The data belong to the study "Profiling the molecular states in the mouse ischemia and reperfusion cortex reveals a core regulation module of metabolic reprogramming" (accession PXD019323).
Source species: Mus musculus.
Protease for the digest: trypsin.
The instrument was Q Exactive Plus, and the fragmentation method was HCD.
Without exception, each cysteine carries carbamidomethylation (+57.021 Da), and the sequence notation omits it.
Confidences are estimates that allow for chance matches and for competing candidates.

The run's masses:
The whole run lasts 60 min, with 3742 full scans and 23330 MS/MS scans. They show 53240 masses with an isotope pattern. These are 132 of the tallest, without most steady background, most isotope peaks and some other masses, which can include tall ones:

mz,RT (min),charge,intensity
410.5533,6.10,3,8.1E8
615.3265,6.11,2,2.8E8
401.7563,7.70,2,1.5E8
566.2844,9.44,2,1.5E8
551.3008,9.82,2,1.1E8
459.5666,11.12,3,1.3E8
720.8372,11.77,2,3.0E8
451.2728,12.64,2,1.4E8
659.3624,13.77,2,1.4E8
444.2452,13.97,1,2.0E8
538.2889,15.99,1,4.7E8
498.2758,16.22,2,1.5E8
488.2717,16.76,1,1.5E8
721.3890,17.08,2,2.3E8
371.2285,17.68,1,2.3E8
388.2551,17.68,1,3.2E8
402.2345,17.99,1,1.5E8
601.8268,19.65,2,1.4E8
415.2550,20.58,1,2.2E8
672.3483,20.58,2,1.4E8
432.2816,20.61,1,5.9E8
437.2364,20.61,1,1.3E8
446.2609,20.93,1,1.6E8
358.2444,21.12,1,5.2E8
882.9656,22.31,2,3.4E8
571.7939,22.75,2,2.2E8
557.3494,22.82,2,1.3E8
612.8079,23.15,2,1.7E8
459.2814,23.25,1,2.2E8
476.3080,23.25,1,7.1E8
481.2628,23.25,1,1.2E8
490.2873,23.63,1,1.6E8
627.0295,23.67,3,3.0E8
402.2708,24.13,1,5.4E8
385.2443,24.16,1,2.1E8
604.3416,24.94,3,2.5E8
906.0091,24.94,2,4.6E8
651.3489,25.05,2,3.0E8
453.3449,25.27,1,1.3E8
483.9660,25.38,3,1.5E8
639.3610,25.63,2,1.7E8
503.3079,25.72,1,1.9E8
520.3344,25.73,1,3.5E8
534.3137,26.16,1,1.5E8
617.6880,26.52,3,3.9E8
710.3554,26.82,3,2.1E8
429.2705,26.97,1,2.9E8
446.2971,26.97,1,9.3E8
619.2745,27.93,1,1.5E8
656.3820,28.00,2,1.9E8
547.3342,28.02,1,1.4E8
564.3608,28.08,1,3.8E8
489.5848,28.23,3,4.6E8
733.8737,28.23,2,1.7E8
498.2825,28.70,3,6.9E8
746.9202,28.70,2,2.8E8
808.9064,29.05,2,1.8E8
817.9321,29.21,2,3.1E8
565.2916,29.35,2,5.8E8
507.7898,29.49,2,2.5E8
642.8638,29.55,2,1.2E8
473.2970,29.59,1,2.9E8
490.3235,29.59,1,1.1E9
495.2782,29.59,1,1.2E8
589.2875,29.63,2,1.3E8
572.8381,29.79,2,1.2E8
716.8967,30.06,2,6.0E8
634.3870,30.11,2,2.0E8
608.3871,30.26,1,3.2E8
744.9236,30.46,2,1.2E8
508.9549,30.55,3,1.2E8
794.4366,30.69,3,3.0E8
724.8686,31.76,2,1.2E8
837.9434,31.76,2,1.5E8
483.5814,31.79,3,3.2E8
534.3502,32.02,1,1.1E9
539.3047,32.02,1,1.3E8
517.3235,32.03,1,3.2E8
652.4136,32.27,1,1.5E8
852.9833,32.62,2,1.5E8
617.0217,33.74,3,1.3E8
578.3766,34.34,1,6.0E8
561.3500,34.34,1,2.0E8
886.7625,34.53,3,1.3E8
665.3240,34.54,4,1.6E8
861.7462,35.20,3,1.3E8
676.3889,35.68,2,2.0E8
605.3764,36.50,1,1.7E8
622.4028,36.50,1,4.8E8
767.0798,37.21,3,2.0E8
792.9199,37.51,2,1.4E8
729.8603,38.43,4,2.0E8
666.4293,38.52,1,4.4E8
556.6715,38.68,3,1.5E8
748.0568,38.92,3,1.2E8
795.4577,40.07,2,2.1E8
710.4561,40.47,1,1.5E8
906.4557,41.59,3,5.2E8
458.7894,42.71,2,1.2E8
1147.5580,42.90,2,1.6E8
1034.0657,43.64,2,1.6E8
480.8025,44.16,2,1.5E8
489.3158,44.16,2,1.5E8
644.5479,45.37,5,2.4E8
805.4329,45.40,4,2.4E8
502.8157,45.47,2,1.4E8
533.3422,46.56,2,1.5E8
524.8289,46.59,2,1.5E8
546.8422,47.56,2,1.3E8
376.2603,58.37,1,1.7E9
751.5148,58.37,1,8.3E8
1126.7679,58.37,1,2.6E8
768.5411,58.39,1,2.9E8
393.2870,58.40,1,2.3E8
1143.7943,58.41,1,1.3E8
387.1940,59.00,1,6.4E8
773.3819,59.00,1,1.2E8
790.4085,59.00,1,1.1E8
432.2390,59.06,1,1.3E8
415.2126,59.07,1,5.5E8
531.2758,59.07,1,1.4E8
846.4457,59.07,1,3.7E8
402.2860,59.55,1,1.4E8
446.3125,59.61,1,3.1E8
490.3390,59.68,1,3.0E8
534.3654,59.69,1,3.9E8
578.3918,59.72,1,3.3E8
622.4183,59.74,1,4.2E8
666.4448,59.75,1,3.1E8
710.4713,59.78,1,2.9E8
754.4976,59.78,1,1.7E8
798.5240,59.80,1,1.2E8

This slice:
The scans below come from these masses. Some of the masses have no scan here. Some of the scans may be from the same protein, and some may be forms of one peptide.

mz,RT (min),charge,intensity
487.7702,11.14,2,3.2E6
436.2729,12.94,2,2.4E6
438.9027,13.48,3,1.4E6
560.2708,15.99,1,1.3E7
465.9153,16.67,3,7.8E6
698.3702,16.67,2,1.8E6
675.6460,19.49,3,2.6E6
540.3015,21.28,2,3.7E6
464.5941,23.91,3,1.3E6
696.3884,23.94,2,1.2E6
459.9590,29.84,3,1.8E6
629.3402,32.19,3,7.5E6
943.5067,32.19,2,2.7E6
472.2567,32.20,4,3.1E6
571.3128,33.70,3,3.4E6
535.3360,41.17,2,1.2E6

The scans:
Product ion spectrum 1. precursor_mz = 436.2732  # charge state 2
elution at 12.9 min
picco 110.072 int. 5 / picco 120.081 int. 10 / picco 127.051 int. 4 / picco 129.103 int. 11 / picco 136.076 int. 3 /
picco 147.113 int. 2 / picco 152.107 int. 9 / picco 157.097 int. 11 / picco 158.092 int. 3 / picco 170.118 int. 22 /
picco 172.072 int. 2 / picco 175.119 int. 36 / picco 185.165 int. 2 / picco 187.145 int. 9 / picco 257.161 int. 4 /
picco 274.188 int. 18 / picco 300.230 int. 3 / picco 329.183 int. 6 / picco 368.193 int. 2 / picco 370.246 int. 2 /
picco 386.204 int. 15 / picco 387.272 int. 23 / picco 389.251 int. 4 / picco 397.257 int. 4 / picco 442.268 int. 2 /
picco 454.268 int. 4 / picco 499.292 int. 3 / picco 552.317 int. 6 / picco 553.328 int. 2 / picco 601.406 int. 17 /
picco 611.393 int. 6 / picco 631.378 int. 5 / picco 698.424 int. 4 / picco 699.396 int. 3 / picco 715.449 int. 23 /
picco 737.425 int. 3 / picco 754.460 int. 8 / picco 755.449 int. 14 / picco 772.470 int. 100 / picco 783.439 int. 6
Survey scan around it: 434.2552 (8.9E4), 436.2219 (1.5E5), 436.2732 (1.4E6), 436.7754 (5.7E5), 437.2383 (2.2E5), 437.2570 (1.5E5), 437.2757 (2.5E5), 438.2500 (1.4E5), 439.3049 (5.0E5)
Top hit: VGNK[hydroxyisobutyryl]LVR
Match probability: 0.90
Runners-up: nothing close
Annotation:
175.119  y1+
274.188  y2+
387.272  y3+
601.406  y4+
715.449  y5+
772.470  y6+
157.097  b2+
158.092  y1-NH3+
257.161  y2-NH3+
370.246  y3-NH3+
698.424  y5-NH3+
755.449  y6-NH3+
129.103  a2+
172.072  int(GN)
329.183  int(NK[hydroxyisobutyryl])
386.204  int(GNK[hydroxyisobutyryl])
442.268  int(NK[hydroxyisobutyryl]L)
499.292  int(GNK[hydroxyisobutyryl]L)

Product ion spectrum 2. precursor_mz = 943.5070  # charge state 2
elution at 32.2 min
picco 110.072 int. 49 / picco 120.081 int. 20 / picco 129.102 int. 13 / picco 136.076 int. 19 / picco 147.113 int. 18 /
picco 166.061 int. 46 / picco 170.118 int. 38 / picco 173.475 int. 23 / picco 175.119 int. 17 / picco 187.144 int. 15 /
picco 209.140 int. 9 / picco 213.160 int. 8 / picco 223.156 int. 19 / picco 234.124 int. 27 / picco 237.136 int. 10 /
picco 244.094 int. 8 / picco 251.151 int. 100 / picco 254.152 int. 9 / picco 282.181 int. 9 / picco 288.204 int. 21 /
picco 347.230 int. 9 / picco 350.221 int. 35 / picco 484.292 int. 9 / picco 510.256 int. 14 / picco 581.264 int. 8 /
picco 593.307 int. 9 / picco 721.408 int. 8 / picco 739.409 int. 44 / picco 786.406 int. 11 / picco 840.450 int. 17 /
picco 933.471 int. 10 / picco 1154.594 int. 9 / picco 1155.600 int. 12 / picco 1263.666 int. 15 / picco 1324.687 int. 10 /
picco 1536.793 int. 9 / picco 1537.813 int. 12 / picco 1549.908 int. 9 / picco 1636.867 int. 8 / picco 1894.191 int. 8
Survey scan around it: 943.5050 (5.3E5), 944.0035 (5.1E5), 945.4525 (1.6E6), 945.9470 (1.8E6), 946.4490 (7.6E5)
Top hit: IHVCLYFITPTGHSLK
Match probability: 0.99
Runners-up: nothing close
Annotation:
147.113  y1+
347.230  y3+
484.292  y4+
739.409  y7+
840.450  y8+
1263.666  y11+
1536.793  y13+
251.151  b2+
350.221  b3+
510.256  b4+
786.406  b6+
933.471  b7+
129.102  y1-H2O+
721.408  y7-H2O+
223.156  a2+
209.140  int(HV-CO)
237.136  int(HV)
593.307  int(PTGHSL)
110.072  imm H
120.081  imm F
136.076  imm Y

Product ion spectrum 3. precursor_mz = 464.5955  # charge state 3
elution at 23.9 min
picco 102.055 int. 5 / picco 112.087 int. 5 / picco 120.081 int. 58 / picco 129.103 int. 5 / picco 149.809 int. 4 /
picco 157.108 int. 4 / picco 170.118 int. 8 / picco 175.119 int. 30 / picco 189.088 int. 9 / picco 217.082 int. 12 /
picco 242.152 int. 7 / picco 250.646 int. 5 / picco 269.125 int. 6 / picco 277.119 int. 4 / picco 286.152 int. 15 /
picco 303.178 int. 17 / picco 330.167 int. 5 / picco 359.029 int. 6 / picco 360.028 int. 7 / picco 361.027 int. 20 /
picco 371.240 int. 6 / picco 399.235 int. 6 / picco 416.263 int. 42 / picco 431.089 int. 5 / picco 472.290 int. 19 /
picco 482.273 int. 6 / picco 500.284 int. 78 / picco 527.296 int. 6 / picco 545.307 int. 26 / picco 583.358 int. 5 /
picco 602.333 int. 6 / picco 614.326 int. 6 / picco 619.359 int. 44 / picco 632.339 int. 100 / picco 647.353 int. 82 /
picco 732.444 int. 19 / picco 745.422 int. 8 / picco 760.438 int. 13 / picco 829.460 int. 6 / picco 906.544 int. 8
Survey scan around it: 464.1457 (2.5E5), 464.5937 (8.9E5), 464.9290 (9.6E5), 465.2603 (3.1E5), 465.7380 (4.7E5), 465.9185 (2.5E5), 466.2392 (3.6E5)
Top hit: RK[hydroxyisobutyryl]EFLSELQR
Match probability: 0.90
Runners-up: nothing close
Annotation:
175.119  y1+
303.178  y2+
416.263  y3+
545.307  y4+
632.339  y5+
745.422  y6+
371.240  b2+
500.284  b3+
250.646  b3++
647.353  b4+
760.438  b5+
157.108  y1-H2O+
286.152  y2-NH3+
399.235  y3-NH3+
527.296  y4-H2O+
614.326  y5-H2O+
482.273  b3-H2O+
829.460  b6-H2O+
472.290  a3+
619.359  a4+
732.444  a5+
189.088  int(SE-CO)
217.082  int(SE)
242.152  int(LQ)
277.119  int(EF)
330.167  int(LSE)
102.055  imm E
112.087  imm R-NH3
120.081  imm F

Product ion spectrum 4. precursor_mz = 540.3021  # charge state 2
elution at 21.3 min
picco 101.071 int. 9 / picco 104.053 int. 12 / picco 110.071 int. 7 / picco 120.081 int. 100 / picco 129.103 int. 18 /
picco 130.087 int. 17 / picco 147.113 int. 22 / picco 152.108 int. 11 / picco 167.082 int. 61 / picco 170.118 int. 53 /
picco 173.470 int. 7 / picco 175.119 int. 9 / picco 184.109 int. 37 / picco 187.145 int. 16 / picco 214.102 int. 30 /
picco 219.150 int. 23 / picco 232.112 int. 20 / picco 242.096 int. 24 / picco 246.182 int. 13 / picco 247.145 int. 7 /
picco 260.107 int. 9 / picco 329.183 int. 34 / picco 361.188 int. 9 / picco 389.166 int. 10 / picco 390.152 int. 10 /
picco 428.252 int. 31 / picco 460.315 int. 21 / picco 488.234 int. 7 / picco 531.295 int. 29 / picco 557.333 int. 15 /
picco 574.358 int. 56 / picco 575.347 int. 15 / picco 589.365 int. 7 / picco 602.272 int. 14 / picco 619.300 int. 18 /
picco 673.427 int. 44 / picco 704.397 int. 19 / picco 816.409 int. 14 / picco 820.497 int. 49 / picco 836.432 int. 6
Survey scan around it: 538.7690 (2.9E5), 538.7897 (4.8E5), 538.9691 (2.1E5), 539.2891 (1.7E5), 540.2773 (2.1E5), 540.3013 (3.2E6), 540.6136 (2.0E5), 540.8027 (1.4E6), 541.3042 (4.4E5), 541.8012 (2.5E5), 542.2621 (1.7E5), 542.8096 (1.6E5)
Top hit: QMFVNK[hydroxyisobutyryl]VK
Match probability: 0.90
Runners-up: nothing close
Annotation:
147.113  y1+
246.182  y2+
460.315  y3+
574.358  y4+
673.427  y5+
820.497  y6+
260.107  b2+
129.103  y1-H2O+
130.087  y1-NH3+
557.333  y4-NH3+
242.096  b2-H2O+
389.166  b3-H2O+
390.152  b3-NH3+
488.234  b4-H2O+
602.272  b5-H2O+
816.409  b6-H2O+
101.071  a1+
232.112  a2+
531.295  precursor-H2O++
219.150  int(FV-CO)
247.145  int(FV)
329.183  int(NK[hydroxyisobutyryl])
361.188  int(FVN)
428.252  int(VNK[hydroxyisobutyryl])
104.053  imm M
120.081  imm F

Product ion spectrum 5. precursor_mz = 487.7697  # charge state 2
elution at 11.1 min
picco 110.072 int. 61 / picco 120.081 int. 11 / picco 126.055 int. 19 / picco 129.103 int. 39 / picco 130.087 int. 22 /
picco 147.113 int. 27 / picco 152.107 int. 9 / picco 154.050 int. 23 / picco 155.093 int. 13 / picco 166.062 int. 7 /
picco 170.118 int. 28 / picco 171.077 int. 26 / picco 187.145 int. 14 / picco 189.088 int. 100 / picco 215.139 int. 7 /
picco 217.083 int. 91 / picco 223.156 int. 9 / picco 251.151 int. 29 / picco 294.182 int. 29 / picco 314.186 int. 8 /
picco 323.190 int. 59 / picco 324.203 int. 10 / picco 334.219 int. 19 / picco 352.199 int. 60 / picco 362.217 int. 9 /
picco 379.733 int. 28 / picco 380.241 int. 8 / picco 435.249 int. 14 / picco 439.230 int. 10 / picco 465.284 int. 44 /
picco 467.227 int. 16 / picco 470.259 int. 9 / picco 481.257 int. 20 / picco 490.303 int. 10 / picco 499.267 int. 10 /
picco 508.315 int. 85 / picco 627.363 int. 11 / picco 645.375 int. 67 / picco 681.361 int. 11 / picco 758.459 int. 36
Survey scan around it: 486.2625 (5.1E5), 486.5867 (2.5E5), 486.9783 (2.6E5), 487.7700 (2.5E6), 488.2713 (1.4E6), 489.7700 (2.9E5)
Top hit: SELHK[hydroxyisobutyryl]FK
Match probability: 0.90
Runners-up: nothing close
Annotation:
147.113  y1+
294.182  y2+
508.315  y3+
645.375  y4+
323.190  y4++
758.459  y5+
379.733  y5++
217.083  b2+
467.227  b4+
681.361  b5+
129.103  y1-H2O+
130.087  y1-NH3+
490.303  y3-H2O+
627.363  y4-H2O+
435.249  y6-H2O++
189.088  a2+
439.230  a4+
223.156  int(LH-CO)
251.151  int(LH)
324.203  int(HK[hydroxyisobutyryl]-CO)
352.199  int(HK[hydroxyisobutyryl])
465.284  int(LHK[hydroxyisobutyryl])
499.267  int(HK[hydroxyisobutyryl]F)
110.072  imm H
120.081  imm F

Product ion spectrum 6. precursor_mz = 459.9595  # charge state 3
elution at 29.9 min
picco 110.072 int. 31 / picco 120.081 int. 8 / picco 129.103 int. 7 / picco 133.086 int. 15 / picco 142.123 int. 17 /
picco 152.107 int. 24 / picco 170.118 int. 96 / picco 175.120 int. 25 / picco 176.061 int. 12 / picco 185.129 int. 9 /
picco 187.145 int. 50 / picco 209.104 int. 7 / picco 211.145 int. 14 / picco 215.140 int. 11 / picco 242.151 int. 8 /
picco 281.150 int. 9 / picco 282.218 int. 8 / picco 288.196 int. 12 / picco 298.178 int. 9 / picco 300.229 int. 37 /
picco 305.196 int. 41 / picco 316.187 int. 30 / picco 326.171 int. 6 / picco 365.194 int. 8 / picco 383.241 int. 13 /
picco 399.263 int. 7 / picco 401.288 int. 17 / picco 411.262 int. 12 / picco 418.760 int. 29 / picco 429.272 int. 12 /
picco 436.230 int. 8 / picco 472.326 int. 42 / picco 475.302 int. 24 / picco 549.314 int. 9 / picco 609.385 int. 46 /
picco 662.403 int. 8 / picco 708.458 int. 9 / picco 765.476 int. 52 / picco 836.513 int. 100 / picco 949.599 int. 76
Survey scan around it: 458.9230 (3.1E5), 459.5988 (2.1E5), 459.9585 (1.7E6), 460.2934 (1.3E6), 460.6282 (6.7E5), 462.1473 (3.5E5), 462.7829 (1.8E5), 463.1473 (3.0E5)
Top hit: ITK[hydroxyisobutyryl]LAGVHALLR
Match probability: 0.90
Runners-up: nothing close
Annotation:
175.120  y1+
401.288  y3+
472.326  y4+
609.385  y5+
305.196  y5++
708.458  y6+
765.476  y7+
383.241  y7++
836.513  y8+
418.760  y8++
949.599  y9+
475.302  y9++
215.140  b2+
429.272  b3+
411.262  b3-H2O+
187.145  a2+
185.129  int(LA)
209.104  int(HA)
242.151  int(LAG)
298.178  int(TK[hydroxyisobutyryl]-H2O)
316.187  int(TK[hydroxyisobutyryl])
365.194  int(AGVH)
399.263  int(K[hydroxyisobutyryl]LA)
110.072  imm H

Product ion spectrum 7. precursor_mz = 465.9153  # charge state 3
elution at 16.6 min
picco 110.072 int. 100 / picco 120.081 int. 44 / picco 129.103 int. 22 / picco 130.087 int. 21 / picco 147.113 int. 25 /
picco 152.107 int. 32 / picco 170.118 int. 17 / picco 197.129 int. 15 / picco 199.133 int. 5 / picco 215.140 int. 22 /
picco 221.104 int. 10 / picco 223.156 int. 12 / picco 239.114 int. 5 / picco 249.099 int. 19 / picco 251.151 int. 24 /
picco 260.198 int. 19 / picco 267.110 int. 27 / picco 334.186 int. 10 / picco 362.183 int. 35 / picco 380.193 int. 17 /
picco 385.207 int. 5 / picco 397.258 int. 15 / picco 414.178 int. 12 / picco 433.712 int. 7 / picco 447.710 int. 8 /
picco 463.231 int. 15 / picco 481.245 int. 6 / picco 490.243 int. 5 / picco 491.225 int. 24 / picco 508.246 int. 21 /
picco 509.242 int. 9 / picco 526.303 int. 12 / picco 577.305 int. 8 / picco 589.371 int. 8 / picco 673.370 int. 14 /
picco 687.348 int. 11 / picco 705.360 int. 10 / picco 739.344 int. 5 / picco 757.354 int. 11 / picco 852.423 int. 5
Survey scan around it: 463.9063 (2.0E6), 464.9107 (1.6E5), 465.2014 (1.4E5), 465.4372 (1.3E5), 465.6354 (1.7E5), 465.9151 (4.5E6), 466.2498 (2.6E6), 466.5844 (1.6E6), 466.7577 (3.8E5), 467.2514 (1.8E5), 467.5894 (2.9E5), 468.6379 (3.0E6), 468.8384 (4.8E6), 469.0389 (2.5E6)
Top hit: ELHEK[hydroxyisobutyryl]FEHLK
Match probability: 0.90
Runners-up: nothing close
Annotation:
147.113  y1+
260.198  y2+
397.258  y3+
199.133  y3++
526.303  y4+
673.370  y5+
577.305  y8++
385.207  y8+++
380.193  b3+
509.242  b4+
362.183  b5++
129.103  y1-H2O+
130.087  y1-NH3+
491.225  b4-H2O+
705.360  b5-H2O+
852.423  b6-H2O+
215.140  a2+
481.245  a4+
223.156  int(LH-CO)
239.114  int(HE-CO)
249.099  int(HE-H2O)
251.151  int(LH)
267.110  int(HE)
414.178  int(FEH)
110.072  imm H
120.081  imm F

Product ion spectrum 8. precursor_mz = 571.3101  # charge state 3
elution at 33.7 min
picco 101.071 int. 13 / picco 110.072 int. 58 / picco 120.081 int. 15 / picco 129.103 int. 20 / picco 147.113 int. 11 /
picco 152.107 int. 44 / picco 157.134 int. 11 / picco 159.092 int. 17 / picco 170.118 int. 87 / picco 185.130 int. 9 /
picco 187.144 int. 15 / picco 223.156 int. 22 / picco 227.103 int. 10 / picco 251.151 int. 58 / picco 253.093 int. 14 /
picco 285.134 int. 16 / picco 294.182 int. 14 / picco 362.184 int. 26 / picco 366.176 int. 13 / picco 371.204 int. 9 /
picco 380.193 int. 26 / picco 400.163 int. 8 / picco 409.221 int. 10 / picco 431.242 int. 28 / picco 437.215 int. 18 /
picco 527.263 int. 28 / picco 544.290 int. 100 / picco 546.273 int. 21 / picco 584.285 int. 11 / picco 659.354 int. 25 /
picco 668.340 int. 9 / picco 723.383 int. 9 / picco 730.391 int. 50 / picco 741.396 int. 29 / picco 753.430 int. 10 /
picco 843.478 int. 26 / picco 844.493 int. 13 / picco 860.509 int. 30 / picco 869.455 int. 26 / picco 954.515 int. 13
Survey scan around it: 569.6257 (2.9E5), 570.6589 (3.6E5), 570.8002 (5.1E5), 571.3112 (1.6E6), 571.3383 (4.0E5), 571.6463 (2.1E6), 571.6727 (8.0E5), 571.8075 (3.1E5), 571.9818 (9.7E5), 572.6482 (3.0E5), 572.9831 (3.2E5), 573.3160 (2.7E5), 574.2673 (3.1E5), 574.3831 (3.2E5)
Top hit: HLEFK[hydroxyisobutyryl]QLALDHFK
Match probability: 0.90
Runners-up: nothing close
Annotation:
147.113  y1+
294.182  y2+
431.242  y3+
546.273  y4+
659.354  y5+
730.391  y6+
843.478  y7+
251.151  b2+
380.193  b3+
527.263  b4+
741.396  b5+
371.204  b5++
869.455  b6+
129.103  y1-H2O+
954.515  y8-NH3+
362.184  b3-H2O+
723.383  b5-H2O+
223.156  a2+
157.134  int(LA-CO)
185.130  int(LA)
253.093  int(DH)
285.134  int(HF)
366.176  int(LDH)
400.163  int(DHF)
437.215  int(ALDH)
101.071  imm Q
110.072  imm H
120.081  imm F

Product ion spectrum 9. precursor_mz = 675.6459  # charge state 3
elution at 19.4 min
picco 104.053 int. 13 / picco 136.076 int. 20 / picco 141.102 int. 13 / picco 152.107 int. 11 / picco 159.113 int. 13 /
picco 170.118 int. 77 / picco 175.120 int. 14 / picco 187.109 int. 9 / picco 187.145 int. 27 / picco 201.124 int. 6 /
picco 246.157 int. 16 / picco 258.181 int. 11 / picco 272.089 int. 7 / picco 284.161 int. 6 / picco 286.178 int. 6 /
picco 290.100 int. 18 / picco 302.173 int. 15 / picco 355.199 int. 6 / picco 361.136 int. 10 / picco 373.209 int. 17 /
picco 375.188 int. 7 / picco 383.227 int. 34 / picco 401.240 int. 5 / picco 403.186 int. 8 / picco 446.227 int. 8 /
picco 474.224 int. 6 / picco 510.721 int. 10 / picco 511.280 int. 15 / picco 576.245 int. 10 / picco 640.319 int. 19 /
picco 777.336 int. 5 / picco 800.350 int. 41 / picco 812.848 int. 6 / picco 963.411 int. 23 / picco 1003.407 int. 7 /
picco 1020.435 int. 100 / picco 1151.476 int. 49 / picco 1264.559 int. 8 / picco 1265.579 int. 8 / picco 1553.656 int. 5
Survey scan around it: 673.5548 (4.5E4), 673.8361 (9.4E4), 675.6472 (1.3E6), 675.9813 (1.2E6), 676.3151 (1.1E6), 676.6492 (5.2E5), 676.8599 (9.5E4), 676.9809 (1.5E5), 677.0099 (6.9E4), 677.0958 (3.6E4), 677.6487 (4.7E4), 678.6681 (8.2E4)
Top hit: VSK[hydroxyisobutyryl]ASSDLMGYCEQHAR
Match probability: 0.90
Runners-up: nothing close
Annotation:
175.120  y1+
246.157  y2+
511.280  y4+
640.319  y5+
800.350  y6+
963.411  y7+
1020.435  y8+
510.721  y8++
1151.476  y9+
576.245  y9++
1264.559  y10+
1553.656  y13+
777.336  y13++
812.848  y14++
187.109  b2+
401.240  b3+
201.124  b3++
1003.407  y8-NH3+
383.227  b3-H2O+
159.113  a2+
258.181  int(K[hydroxyisobutyryl]A-CO)
272.089  int(SSD-H2O)
284.161  int(SK[hydroxyisobutyryl]-H2O)
286.178  int(K[hydroxyisobutyryl]A)
290.100  int(SSD)
302.173  int(SK[hydroxyisobutyryl])
355.199  int(SK[hydroxyisobutyryl]A-H2O)
361.136  int(ASSD)
373.209  int(SK[hydroxyisobutyryl]A)
403.186  int(SSDL)
104.053  imm M
136.076  imm Y

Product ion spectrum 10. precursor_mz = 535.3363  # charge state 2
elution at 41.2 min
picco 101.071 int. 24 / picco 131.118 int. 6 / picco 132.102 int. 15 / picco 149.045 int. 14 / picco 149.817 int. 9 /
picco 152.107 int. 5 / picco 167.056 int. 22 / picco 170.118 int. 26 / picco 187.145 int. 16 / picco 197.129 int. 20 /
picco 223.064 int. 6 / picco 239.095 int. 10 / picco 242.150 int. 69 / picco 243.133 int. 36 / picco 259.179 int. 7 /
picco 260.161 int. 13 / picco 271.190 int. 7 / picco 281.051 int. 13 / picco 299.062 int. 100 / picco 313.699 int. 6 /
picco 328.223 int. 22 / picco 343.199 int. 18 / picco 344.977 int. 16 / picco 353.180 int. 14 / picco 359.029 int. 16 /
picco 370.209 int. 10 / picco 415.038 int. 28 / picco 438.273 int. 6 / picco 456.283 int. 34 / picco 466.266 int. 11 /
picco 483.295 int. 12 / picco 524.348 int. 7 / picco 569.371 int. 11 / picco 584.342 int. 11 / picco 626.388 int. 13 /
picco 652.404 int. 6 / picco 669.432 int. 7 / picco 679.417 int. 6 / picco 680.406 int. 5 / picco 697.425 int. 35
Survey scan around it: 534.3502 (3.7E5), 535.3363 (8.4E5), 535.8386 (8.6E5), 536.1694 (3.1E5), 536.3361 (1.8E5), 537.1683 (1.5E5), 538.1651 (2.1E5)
Top hit: LK[hydroxyisobutyryl]QIGALQL
Match probability: 0.85
Runners-up: nothing close
Annotation:
132.102  y1+
260.161  y2+
328.223  b2+
456.283  b3+
569.371  b4+
626.388  b5+
313.699  b5++
697.425  b6+
242.150  y2-H2O+
243.133  y2-NH3+
438.273  b3-H2O+
679.417  b6-H2O+
669.432  a6+
370.209  int(QIGA)
101.071  imm Q

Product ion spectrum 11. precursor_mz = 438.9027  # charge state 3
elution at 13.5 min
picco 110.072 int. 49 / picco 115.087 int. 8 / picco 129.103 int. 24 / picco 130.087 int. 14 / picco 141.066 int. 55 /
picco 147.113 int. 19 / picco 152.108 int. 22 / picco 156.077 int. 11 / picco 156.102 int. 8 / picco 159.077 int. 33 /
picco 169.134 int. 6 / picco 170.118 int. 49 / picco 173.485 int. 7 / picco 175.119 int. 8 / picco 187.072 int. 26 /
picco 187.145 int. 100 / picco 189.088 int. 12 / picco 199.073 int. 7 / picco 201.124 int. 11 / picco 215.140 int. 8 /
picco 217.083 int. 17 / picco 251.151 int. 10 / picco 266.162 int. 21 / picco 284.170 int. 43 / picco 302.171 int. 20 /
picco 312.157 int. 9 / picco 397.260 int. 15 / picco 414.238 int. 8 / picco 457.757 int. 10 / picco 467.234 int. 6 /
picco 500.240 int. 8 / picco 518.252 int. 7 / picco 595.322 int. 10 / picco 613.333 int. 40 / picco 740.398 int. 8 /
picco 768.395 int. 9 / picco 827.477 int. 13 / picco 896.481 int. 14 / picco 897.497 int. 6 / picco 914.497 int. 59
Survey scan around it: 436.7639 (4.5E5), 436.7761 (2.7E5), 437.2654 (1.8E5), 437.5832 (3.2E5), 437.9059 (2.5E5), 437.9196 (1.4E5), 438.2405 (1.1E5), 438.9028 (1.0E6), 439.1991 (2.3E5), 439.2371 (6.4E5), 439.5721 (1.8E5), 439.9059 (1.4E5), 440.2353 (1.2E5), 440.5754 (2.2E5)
Top hit: ADTISK[hydroxyisobutyryl]SELHK
Match probability: 0.90
Runners-up: nothing close
Annotation:
147.113  y1+
284.170  y2+
397.260  y3+
613.333  y5+
827.477  y6+
414.238  y6++
914.497  y7+
457.757  y7++
187.072  b2+
129.103  y1-H2O+
130.087  y1-NH3+
266.162  y2-H2O+
595.322  y5-H2O+
896.481  y7-H2O+
159.077  a2+
187.145  int(TI-CO)
189.088  int(DT-CO)
199.073  int(DT-H2O)
201.124  int(IS)
215.140  int(TI)
217.083  int(DT)
251.151  int(LH)
302.171  int(SK[hydroxyisobutyryl])
518.252  int(SK[hydroxyisobutyryl]SE)
110.072  imm H

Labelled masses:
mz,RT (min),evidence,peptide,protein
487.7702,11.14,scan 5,SELHK[hydroxyisobutyryl]FK,Septin8
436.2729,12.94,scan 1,VGNK[hydroxyisobutyryl]LVR,Septin8
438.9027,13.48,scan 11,ADTISK[hydroxyisobutyryl]SELHK,Septin8
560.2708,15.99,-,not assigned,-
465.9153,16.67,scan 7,ELHEK[hydroxyisobutyryl]FEHLK,Septin8
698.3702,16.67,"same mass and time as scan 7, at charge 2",ELHEK[hydroxyisobutyryl]FEHLK,Septin8
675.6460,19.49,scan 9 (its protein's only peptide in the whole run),VSK[hydroxyisobutyryl]ASSDLMGYCEQHAR,Gng7 (rests on one peptide)
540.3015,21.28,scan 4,QMFVNK[hydroxyisobutyryl]VK,Septin8
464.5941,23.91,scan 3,RK[hydroxyisobutyryl]EFLSELQR,Septin8
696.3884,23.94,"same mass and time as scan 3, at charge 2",RK[hydroxyisobutyryl]EFLSELQR,Septin8
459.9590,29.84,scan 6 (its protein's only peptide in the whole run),ITK[hydroxyisobutyryl]LAGVHALLR,Vps51 (rests on one peptide)
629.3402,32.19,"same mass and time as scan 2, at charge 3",IHVCLYFITPTGHSLK,Septin8 (or a close relative)
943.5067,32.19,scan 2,IHVCLYFITPTGHSLK,Septin8 (or a close relative)
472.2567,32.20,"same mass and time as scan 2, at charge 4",IHVCLYFITPTGHSLK,Septin8 (or a close relative)
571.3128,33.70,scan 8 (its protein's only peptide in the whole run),HLEFK[hydroxyisobutyryl]QLALDHFK,Atl3 (rests on one peptide)
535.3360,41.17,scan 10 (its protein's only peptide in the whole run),LK[hydroxyisobutyryl]QIGALQL,Glrx (rests on one peptide)

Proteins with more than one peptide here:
- Scans 1, 2, 3, 4, 5, 7 and 11: 7 peptides of Septin-8 (Septin8, Q8CHH9). These scans cover residues 150-165, 188-200, 248-254, 330-339, 346-353 and 365-374 of its 429 residues. 1 of the peptides could also come from a close relative.